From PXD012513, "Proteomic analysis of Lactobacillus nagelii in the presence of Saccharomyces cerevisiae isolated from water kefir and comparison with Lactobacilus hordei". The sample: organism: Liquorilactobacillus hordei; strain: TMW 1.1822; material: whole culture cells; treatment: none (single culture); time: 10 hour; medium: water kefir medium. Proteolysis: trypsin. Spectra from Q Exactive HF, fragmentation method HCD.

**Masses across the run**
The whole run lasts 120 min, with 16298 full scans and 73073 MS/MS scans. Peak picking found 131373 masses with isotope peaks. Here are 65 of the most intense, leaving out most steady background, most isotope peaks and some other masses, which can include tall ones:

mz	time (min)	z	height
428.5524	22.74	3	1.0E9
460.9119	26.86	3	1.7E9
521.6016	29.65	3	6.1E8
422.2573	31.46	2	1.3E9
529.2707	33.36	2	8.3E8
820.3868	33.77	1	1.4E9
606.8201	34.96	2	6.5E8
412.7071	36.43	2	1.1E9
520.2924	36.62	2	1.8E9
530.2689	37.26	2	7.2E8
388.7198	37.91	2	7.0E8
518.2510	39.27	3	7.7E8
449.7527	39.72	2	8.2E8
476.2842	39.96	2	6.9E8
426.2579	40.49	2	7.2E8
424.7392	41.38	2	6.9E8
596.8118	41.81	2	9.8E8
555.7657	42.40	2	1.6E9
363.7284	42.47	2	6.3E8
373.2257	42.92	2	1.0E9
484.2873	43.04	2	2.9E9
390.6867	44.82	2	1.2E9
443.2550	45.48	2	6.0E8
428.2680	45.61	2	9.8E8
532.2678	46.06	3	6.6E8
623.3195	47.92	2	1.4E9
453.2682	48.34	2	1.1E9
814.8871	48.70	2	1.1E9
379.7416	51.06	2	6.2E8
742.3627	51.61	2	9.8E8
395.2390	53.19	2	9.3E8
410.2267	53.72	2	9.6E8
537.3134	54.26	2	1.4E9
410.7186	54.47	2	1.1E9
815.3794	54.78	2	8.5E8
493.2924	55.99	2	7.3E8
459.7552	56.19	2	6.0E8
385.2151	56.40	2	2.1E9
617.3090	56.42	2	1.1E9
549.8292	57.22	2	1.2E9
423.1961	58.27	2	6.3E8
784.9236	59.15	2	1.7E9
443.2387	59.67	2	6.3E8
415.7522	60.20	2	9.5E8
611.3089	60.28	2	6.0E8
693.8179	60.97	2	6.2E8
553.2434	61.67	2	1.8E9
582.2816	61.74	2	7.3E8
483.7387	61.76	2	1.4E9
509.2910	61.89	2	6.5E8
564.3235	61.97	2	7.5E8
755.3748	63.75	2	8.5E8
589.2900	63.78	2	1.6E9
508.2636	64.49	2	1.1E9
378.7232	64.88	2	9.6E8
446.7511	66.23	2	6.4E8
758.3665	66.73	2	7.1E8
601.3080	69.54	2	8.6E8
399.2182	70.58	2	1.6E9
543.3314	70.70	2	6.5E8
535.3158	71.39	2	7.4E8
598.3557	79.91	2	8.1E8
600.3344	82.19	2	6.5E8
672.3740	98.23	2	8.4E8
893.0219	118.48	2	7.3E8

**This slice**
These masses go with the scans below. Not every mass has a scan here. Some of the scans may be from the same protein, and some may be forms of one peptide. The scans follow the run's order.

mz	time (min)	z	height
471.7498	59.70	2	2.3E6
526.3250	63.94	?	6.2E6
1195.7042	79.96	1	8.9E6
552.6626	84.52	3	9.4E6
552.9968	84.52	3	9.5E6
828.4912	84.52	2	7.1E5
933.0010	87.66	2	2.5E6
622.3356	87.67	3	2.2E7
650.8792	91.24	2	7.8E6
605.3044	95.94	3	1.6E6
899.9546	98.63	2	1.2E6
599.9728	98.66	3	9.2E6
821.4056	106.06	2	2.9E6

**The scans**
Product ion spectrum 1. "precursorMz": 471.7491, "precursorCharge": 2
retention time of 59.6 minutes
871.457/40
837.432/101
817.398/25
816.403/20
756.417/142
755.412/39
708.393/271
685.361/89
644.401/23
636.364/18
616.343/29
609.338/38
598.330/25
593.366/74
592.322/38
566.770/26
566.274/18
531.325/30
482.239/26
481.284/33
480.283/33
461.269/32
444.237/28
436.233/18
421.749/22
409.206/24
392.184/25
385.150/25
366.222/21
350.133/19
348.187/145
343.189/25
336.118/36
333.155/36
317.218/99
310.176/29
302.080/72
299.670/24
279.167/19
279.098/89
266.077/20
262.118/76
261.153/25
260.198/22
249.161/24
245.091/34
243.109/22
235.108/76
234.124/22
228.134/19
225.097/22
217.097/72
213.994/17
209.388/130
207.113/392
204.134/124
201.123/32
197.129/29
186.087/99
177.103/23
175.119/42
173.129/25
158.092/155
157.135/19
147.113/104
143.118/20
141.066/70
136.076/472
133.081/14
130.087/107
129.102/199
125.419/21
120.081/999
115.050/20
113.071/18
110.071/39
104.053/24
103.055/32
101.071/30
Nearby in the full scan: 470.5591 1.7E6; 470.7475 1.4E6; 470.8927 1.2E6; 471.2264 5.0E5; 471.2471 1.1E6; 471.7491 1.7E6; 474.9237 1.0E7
Best candidate: AYYDLIGK
P(correct): 0.60
Competing matches: AYDYLIGK 0.10; another sequence or form 0.30
The peaks leave doubt about the order of one residue pair.
Source protein: AraC family transcriptional regulator (BSQ49_04100, A0A3Q8CSK5, Liquorilactobacillus hordei), if the peptide is right
Ions assigned for the first candidate: 147.11 -> y1 +K | 204.13 -> y2 +G | 317.22 -> y3 +I | 708.39 -> y6 +YDL | 871.46 -> y7 +Y | 436.23 -> y7++ | 235.11 -> b2 +AY | 129.10 -> y1-H2O | 130.09 -> y1-NH3 | 217.10 -> b2-H2O | 207.11 -> a2 | 392.18 -> int YDL | 136.08 -> Imm-Y

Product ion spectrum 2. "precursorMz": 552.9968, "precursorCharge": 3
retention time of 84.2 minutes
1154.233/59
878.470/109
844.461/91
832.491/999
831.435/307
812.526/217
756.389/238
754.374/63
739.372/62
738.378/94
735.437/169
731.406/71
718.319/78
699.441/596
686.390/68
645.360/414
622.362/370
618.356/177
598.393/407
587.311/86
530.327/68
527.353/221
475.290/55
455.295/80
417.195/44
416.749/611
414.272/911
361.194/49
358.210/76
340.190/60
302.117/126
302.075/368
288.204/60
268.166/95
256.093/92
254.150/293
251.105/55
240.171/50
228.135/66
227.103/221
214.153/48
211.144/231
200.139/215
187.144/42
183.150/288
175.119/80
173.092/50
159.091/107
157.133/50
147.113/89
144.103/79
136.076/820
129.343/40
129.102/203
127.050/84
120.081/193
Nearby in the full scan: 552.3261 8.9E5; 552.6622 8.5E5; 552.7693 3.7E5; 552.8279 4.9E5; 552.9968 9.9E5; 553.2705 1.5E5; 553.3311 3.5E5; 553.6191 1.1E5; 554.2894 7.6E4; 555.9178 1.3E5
Best candidate: LNKVYPELTALPGIK selected as M+1
P(correct): 0.99
Source protein: Aminotransferase (BSQ49_04805, A0A3Q8C990, Liquorilactobacillus hordei)
Ions assigned: 147.11 -> y1 +K | 414.27 -> y4 +PGI | 527.35 -> y5 +L | 598.39 -> y6 +A | 699.44 -> y7 +T | 812.53 -> y8 +L | 228.14 -> b2 +LN | 455.30 -> b4 +KV | 618.36 -> b5 +Y | 358.21 -> b6++ +P | 844.46 -> b7 +E | 129.10 -> y1-H2O | 200.14 -> a2 | 268.17 -> int LPG | 340.19 -> int PEL | 136.08 -> Imm-Y

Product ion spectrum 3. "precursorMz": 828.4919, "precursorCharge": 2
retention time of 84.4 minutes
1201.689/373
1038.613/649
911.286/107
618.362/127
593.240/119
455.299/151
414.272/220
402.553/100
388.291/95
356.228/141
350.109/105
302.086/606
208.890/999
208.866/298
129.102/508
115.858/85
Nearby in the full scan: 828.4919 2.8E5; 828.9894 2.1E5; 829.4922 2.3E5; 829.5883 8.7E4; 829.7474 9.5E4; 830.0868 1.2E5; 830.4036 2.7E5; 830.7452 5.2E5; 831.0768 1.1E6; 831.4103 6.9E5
Best candidate: LNKVYPELTALPGIK
P(correct): 0.90
Source protein: Aminotransferase (BSQ49_04805, A0A3Q8C990, Liquorilactobacillus hordei)
Ions assigned: 414.27 -> y4 | 1038.61 -> y10 | 1201.69 -> y11 +Y | 356.23 -> b3 +LNK | 455.30 -> b4 +V | 618.36 -> b5 +Y | 129.10 -> y1-H2O

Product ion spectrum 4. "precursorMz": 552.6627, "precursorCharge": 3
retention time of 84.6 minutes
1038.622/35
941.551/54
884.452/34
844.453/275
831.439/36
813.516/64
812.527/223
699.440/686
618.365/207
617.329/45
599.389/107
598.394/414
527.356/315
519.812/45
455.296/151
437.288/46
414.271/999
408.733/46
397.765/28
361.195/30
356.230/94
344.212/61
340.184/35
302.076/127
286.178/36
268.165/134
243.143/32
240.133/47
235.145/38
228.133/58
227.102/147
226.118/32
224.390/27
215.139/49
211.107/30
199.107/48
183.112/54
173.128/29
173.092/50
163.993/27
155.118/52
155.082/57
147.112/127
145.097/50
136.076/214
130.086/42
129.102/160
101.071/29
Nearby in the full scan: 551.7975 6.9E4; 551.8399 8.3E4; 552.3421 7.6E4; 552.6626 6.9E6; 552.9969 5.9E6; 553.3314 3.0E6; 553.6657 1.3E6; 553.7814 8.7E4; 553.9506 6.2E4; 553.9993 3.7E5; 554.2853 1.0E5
Same neutral mass as scan 3, at another charge and at about the same time. Recurring here: that scan's b3, b4, b5, y4 and y10.
Best candidate: LNKVYPELTALPGIK
P(correct): 0.99
Source protein: Aminotransferase (BSQ49_04805, A0A3Q8C990, Liquorilactobacillus hordei)
Ions assigned: 147.11 -> y1 +K | 414.27 -> y4 +PGI | 527.36 -> y5 +L | 598.39 -> y6 +A | 699.44 -> y7 +T | 812.53 -> y8 +L | 941.55 -> y9 +E | 1038.62 -> y10 +P | 519.81 -> y10++ | 228.13 -> b2 +LN | 356.23 -> b3 +K | 455.30 -> b4 +V | 618.37 -> b5 +Y | 844.45 -> b7 +PE | 129.10 -> y1-H2O | 130.09 -> y1-NH3 | 397.77 -> y8-H2O++ | 211.11 -> b2-NH3 | 437.29 -> b4-H2O | 145.10 -> int TA-CO | 155.08 -> int PG | 173.09 -> int TA | 199.11 -> int PE-CO | 215.14 -> int LT | 227.10 -> int PE | 268.17 -> int LPG | 286.18 -> int LTA | 340.18 -> int PEL | 136.08 -> Imm-Y

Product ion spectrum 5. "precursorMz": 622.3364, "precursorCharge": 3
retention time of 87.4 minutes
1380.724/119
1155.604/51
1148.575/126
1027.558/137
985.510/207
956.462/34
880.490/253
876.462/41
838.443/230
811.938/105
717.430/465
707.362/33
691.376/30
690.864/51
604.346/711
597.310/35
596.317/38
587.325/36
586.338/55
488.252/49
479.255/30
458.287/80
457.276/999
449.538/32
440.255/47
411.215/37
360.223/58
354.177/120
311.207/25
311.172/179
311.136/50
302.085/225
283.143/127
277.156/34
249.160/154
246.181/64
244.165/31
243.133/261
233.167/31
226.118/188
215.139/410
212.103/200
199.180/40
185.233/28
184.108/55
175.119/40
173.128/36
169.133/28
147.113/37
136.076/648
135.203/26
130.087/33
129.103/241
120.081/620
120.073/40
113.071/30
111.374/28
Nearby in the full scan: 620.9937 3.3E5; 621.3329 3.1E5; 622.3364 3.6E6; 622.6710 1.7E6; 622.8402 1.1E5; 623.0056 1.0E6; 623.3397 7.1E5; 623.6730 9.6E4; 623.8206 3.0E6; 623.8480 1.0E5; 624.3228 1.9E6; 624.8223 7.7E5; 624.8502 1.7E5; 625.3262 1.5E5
Best candidate: LENKPQGAFYLFPNVK
P(correct): 0.99
Source protein: Aminotransferase (BSQ49_04805, A0A3Q8C990, Liquorilactobacillus hordei)
Ions assigned: 147.11 -> y1 +K | 246.18 -> y2 +V | 360.22 -> y3 +N | 457.28 -> y4 +P | 604.35 -> y5 +F | 717.43 -> y6 +L | 880.49 -> y7 +Y | 1027.56 -> y8 +F | 1155.60 -> y10 +GA | 1380.72 -> y12 +PQ | 690.86 -> y12++ | 811.94 -> y14++ +NK | 876.46 -> y15++ +E | 243.13 -> b2 +LE | 838.44 -> b8 | 985.51 -> b9 +F | 1148.58 -> b10 +Y | 129.10 -> y1-H2O | 130.09 -> y1-NH3 | 440.26 -> y4-NH3 | 587.33 -> y5-NH3 | 411.22 -> b8-NH3++ | 215.14 -> a2 | 184.11 -> int PN-CO | 212.10 -> int PN | 226.12 -> int PQ | 249.16 -> int YL-CO | 277.16 -> int YL | 283.14 -> int FY-CO | 311.14 -> int FY | 311.17 -> int PNV | 354.18 -> int PQGA | 120.08 -> Imm-F | 136.08 -> Imm-Y

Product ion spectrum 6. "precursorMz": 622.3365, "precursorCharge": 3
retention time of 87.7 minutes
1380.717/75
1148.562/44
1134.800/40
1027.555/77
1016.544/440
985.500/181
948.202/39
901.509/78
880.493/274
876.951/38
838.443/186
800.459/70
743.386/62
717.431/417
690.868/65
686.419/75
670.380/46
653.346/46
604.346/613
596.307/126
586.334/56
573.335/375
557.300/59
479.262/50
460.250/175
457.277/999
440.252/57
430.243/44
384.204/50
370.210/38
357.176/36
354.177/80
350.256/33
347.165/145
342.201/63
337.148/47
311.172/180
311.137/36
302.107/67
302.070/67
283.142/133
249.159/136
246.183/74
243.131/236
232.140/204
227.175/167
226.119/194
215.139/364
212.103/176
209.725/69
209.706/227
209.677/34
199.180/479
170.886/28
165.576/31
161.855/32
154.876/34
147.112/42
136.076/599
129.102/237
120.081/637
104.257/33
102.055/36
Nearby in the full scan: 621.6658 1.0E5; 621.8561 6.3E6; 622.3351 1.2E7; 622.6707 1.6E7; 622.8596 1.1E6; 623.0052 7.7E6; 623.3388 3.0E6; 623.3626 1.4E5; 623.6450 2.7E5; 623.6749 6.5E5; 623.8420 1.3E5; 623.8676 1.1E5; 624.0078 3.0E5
Same precursor as scan 5 and at about the same time. Recurring here: that scan's y2, y4, y5, y6, y7, y8, y12 and y12++.
Best candidate: LENKPQGAFYLFPNVK
P(correct): 0.99
Source protein: Aminotransferase (BSQ49_04805, A0A3Q8C990, Liquorilactobacillus hordei)
Ions assigned: 147.11 -> y1 +K | 246.18 -> y2 +V | 457.28 -> y4 +PN | 604.35 -> y5 +F | 717.43 -> y6 +L | 880.49 -> y7 +Y | 1027.56 -> y8 +F | 1380.72 -> y12 | 690.87 -> y12++ | 243.13 -> b2 +LE | 357.18 -> b3 +N | 384.20 -> b7++ | 838.44 -> b8 +A | 985.50 -> b9 +F | 1148.56 -> b10 +Y | 129.10 -> y1-H2O | 440.25 -> y4-NH3 | 215.14 -> a2 | 212.10 -> int PN | 226.12 -> int PQ | 283.14 -> int PQG | 311.14 -> int FY | 311.17 -> int PNV | 354.18 -> int PQGA | 102.06 -> Imm-E | 120.08 -> Imm-F | 136.08 -> Imm-Y

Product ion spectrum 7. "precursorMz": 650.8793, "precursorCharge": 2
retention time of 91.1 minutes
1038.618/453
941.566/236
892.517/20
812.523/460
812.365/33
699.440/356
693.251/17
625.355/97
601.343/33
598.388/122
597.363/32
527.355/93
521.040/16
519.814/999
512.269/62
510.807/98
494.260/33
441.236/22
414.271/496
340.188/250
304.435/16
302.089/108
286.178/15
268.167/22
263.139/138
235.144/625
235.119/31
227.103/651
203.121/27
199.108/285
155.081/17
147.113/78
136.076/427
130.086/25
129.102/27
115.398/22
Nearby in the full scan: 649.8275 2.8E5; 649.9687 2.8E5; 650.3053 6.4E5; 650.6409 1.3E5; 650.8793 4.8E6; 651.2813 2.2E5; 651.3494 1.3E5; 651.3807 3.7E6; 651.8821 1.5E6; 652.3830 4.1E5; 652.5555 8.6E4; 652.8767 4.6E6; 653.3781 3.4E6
Compared with scan 4, the neutral mass is about 355.22 Da lighter. Recurring here: that scan's y4, y5, y6, y7, y8, y9, y10 and y10++. Shifted by that mass: that scan's b5 to 263.14 (b2 here).
Best candidate: VYPELTALPGIK
P(correct): 0.99
Source protein: Aminotransferase (BSQ49_04805, A0A3Q8C990, Liquorilactobacillus hordei)
Ions assigned: 147.11 -> y1 +K | 414.27 -> y4 +PGI | 527.36 -> y5 +L | 598.39 -> y6 +A | 699.44 -> y7 +T | 812.52 -> y8 +L | 941.57 -> y9 +E | 1038.62 -> y10 +P | 519.81 -> y10++ | 601.34 -> y11++ +Y | 263.14 -> b2 +VY | 129.10 -> y1-H2O | 130.09 -> y1-NH3 | 510.81 -> y10-H2O++ | 235.14 -> a2 | 155.08 -> int PG | 199.11 -> int PE-CO | 227.10 -> int PE | 268.17 -> int LPG | 286.18 -> int LTA | 340.19 -> int PEL | 441.24 -> int PELT | 512.27 -> int PELTA | 625.36 -> int PELTAL | 136.08 -> Imm-Y

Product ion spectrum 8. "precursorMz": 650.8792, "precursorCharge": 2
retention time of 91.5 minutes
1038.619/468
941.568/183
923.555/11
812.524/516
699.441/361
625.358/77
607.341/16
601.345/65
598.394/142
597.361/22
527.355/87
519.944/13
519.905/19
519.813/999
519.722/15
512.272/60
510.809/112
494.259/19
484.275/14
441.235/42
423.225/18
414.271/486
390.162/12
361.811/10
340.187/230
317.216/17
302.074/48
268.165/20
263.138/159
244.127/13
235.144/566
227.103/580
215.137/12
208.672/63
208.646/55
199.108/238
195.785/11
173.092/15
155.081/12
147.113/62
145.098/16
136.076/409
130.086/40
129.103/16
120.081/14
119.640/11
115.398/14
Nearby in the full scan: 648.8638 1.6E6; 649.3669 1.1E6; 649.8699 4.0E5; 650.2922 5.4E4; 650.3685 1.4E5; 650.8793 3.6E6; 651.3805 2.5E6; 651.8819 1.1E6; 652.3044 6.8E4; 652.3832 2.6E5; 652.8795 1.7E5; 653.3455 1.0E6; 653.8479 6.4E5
Same precursor as scan 7 and at about the same time. Shared peaks include scan 7's y5, y6, y7, y8, y9, y10, y10++ and y11++.
Best candidate: VYPELTALPGIK
P(correct): 0.99
Source protein: Aminotransferase (BSQ49_04805, A0A3Q8C990, Liquorilactobacillus hordei)
Ions assigned: 147.11 -> y1 +K | 317.22 -> y3 +GI | 414.27 -> y4 +P | 527.36 -> y5 +L | 598.39 -> y6 +A | 699.44 -> y7 +T | 812.52 -> y8 +L | 941.57 -> y9 +E | 1038.62 -> y10 +P | 519.81 -> y10++ | 601.35 -> y11++ +Y | 263.14 -> b2 +VY | 129.10 -> y1-H2O | 130.09 -> y1-NH3 | 923.56 -> y9-H2O | 510.81 -> y10-H2O++ | 235.14 -> a2 | 145.10 -> int TA-CO | 155.08 -> int PG | 173.09 -> int TA | 199.11 -> int PE-CO | 215.14 -> int LT | 227.10 -> int PE | 268.17 -> int LPG | 340.19 -> int PEL | 441.24 -> int PELT | 512.27 -> int PELTA | 625.36 -> int PELTAL | 136.08 -> Imm-Y

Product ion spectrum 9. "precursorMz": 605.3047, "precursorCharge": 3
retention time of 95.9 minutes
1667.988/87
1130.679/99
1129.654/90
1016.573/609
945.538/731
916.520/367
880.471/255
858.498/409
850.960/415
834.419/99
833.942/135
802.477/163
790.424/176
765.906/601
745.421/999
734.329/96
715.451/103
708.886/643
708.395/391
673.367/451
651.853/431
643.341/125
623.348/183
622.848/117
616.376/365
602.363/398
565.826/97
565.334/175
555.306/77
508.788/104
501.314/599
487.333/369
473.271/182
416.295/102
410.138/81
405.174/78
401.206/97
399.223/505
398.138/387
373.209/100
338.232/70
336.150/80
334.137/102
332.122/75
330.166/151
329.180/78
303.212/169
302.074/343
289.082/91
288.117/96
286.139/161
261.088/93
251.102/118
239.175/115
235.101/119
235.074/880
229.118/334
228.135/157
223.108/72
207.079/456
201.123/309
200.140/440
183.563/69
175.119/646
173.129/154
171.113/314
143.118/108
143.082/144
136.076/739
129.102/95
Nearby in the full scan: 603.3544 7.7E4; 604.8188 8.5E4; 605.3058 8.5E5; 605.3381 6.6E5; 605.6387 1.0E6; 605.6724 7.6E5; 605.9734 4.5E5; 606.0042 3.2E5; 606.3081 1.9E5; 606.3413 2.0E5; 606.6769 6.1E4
Best candidate: M[+15.9949]SYATDLASLEEAIKR
P(correct): 0.99
Source protein: Aminotransferase (BSQ49_04805, A0A3Q8C990, Liquorilactobacillus hordei)
Ions assigned: 175.12 -> y1 +R | 303.21 -> y2 +K | 416.30 -> y3 +I | 487.33 -> y4 +A | 616.38 -> y5 +E | 745.42 -> y6 +E | 373.21 -> y6++ | 858.50 -> y7 +L | 945.54 -> y8 +S | 473.27 -> y8++ | 1016.57 -> y9 +A | 508.79 -> y9++ | 1129.65 -> y10 +L | 565.33 -> y10++ | 622.85 -> y11++ +D | 673.37 -> y12++ +T | 708.89 -> y13++ +A | 790.42 -> y14++ +Y | 833.94 -> y15++ +S | 235.07 -> b2 +M[+15.9949]S | 398.14 -> b3 +Y | 200.14 -> y3-NH3++ | 334.14 -> b3-CH4SO | 405.17 -> b4-CH4SO | 734.33 -> b7-CH4SO | 207.08 -> a2 | 173.13 -> int SL-CO | 201.12 -> int SL | 223.11 -> int SY-CO | 229.12 -> int DL | 251.10 -> int SY | 288.12 -> int ATD | 330.17 -> int TDL | 401.21 -> int ATDL | 136.08 -> Imm-Y

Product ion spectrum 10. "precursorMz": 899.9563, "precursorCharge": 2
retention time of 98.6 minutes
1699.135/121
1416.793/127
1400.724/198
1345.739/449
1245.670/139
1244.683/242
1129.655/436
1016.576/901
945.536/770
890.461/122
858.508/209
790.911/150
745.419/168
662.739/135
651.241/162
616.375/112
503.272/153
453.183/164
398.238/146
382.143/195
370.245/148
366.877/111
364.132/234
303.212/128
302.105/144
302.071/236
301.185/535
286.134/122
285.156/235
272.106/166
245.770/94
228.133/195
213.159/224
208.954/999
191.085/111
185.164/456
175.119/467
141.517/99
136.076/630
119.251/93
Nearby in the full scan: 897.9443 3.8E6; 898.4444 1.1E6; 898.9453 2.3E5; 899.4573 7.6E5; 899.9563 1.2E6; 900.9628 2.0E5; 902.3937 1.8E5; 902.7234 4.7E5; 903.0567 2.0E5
Best candidate: MSYATDLASLEEAIKR selected as M+1
P(correct): 0.99
Source protein: Aminotransferase (BSQ49_04805, A0A3Q8C990, Liquorilactobacillus hordei)
Ions assigned: 175.12 -> y1 +R | 303.21 -> y2 +K | 616.38 -> y5 +EAI | 745.42 -> y6 +E | 858.51 -> y7 +L | 945.54 -> y8 +S | 1016.58 -> y9 +A | 1129.66 -> y10 +L | 1244.68 -> y11 +D | 1345.74 -> y12 +T | 382.14 -> b3 +MSY | 453.18 -> b4 +A | 364.13 -> b3-H2O | 651.24 -> b6-H2O | 191.09 -> a2 | 890.46 -> p-H2O++ | 136.08 -> Imm-Y

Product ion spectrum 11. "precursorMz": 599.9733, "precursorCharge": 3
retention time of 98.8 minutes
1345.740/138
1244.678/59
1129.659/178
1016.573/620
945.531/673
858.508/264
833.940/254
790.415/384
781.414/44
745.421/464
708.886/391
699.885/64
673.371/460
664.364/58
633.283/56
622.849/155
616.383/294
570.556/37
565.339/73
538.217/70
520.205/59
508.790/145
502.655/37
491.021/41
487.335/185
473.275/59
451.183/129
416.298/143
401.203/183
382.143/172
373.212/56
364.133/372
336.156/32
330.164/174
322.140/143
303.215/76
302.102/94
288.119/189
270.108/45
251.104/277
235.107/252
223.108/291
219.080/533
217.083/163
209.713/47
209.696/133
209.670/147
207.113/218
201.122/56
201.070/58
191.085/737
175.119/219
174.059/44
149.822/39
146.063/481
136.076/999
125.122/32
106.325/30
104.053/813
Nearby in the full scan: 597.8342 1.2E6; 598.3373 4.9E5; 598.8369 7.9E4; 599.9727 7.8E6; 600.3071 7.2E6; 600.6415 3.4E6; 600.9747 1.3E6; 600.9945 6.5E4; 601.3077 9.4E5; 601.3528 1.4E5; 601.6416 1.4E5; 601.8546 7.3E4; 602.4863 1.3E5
Against scan 9, the neutral mass is about 15.99 Da lighter. Recurring here: that scan's y9++, y10, y10++, y11++, y12++, y13++, y14++ and y15++. Moved by the same mass: that scan's b2 to 219.08, b3 to 382.14.
Best candidate: MSYATDLASLEEAIKR
P(correct): 0.99
Source protein: Aminotransferase (BSQ49_04805, A0A3Q8C990, Liquorilactobacillus hordei)
Ions assigned: 175.12 -> y1 +R | 303.22 -> y2 +K | 416.30 -> y3 +I | 487.34 -> y4 +A | 616.38 -> y5 +E | 745.42 -> y6 +E | 373.21 -> y6++ | 858.51 -> y7 +L | 945.53 -> y8 +S | 473.28 -> y8++ | 1016.57 -> y9 +A | 508.79 -> y9++ | 1129.66 -> y10 +L | 565.34 -> y10++ | 1244.68 -> y11 +D | 622.85 -> y11++ | 1345.74 -> y12 +T | 673.37 -> y12++ | 708.89 -> y13++ +A | 790.42 -> y14++ +Y | 833.94 -> y15++ +S | 219.08 -> b2 +MS | 382.14 -> b3 +Y | 664.36 -> y12-H2O++ | 699.89 -> y13-H2O++ | 781.41 -> y14-H2O++ | 201.07 -> b2-H2O | 364.13 -> b3-H2O | 191.09 -> a2 | 201.12 -> int SL | 207.11 -> int YA-CO | 217.08 -> int TD | 223.11 -> int SY-CO | 235.11 -> int YA | 251.10 -> int SY | 270.11 -> int ATD-H2O | 288.12 -> int ATD | 322.14 -> int SYA | 330.16 -> int TDL | 336.16 -> int YAT | 401.20 -> int ATDL | 451.18 -> int YATD | 104.05 -> Imm-M | 136.08 -> Imm-Y

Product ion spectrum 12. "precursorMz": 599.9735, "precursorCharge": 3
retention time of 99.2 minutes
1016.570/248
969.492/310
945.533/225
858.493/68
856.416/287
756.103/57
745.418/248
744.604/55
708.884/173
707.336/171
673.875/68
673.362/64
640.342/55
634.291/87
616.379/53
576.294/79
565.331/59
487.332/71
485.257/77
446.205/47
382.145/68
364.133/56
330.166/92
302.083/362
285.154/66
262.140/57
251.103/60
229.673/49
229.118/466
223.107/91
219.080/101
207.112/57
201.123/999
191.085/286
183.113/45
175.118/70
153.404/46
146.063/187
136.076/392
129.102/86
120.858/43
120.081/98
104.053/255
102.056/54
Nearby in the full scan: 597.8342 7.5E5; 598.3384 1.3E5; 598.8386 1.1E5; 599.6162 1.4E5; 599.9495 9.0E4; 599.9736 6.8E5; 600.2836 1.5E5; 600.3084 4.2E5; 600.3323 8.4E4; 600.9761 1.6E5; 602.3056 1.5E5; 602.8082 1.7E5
Same precursor as scan 11 and at about the same time. Shared peaks include that scan's y5, y6, y7, y8, y9, y10++, y12++ and y13++.
Best candidate: MSYATDLASLEEAIKR
P(correct): 0.99
Source protein: Aminotransferase (BSQ49_04805, A0A3Q8C990, Liquorilactobacillus hordei)
Ions assigned: 175.12 -> y1 +R | 487.33 -> y4 +AIK | 616.38 -> y5 +E | 745.42 -> y6 +E | 858.49 -> y7 +L | 945.53 -> y8 +S | 1016.57 -> y9 +A | 565.33 -> y10++ +L | 673.36 -> y12++ +TD | 708.88 -> y13++ +A | 219.08 -> b2 +MS | 382.15 -> b3 +Y | 364.13 -> b3-H2O | 191.09 -> a2 | 330.17 -> int TDL | 102.06 -> Imm-E | 104.05 -> Imm-M | 136.08 -> Imm-Y

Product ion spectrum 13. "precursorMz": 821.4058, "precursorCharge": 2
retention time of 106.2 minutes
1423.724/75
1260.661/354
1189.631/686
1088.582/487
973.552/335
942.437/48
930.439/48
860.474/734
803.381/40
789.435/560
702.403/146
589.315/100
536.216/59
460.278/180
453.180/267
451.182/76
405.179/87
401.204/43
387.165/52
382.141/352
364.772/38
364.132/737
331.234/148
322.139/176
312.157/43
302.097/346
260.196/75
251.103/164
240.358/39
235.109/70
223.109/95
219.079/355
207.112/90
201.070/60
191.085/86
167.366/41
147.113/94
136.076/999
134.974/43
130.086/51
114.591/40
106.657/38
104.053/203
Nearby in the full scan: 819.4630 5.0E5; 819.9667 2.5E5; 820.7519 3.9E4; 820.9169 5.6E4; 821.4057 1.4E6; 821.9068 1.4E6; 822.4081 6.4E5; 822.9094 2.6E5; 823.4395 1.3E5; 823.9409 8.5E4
Compared with scan 11, this peptide measures about 156.10 Da lighter. Shared peaks include scan 11's b2 and b3. Moved by the same mass: that scan's y2 to 147.11 (y1 here), y3 to 260.20 (y2 here), y4 to 331.23 (y3 here), y5 to 460.28 (y4 here), y6 to 589.32 (y5 here).
Best candidate: MSYATDLASLEEAIK
P(correct): 0.99
Source protein: Aminotransferase (BSQ49_04805, A0A3Q8C990, Liquorilactobacillus hordei)
Ions assigned: 147.11 -> y1 +K | 260.20 -> y2 +I | 331.23 -> y3 +A | 460.28 -> y4 +E | 589.32 -> y5 +E | 702.40 -> y6 +L | 789.44 -> y7 +S | 860.47 -> y8 +A | 973.55 -> y9 +L | 1088.58 -> y10 +D | 1189.63 -> y11 +T | 1260.66 -> y12 +A | 1423.72 -> y13 +Y | 219.08 -> b2 +MS | 382.14 -> b3 +Y | 453.18 -> b4 +A | 130.09 -> y1-NH3 | 201.07 -> b2-H2O | 364.13 -> b3-H2O | 536.22 -> b5-H2O | 191.09 -> a2 | 207.11 -> int YA-CO | 223.11 -> int SY-CO | 235.11 -> int YA | 251.10 -> int SY | 322.14 -> int SYA | 401.20 -> int ATDL | 451.18 -> int YATD | 104.05 -> Imm-M | 136.08 -> Imm-Y

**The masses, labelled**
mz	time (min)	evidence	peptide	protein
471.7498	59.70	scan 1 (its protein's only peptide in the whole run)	AYYDLIGK (uncertain)	AraC family transcriptional regulator (A0A3Q8CSK5), if the peptide is right (rests on one peptide)
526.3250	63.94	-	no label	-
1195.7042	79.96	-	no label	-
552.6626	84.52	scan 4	LNKVYPELTALPGIK	Aminotransferase (A0A3Q8C990)
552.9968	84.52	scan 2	LNKVYPELTALPGIK selected as M+1	Aminotransferase (A0A3Q8C990)
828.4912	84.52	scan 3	LNKVYPELTALPGIK	Aminotransferase (A0A3Q8C990)
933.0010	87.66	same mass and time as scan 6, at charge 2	LENKPQGAFYLFPNVK	Aminotransferase (A0A3Q8C990)
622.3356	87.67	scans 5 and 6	LENKPQGAFYLFPNVK	Aminotransferase (A0A3Q8C990)
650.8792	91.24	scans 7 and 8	VYPELTALPGIK	Aminotransferase (A0A3Q8C990)
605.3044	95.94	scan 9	M[+15.9949]SYATDLASLEEAIKR	Aminotransferase (A0A3Q8C990)
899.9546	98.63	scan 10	MSYATDLASLEEAIKR selected as M+1	Aminotransferase (A0A3Q8C990)
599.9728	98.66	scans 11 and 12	MSYATDLASLEEAIKR	Aminotransferase (A0A3Q8C990)
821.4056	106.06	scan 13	MSYATDLASLEEAIK	Aminotransferase (A0A3Q8C990)

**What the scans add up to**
- Scans 2, 3, 4, 5, 6, 7, 8, 9, 10, 11, 12 and 13: 5 peptides of Aminotransferase (BSQ49_04805, A0A3Q8C990, Liquorilactobacillus hordei). These scans cover residues 299-329 and 369-384 of its 393 residues.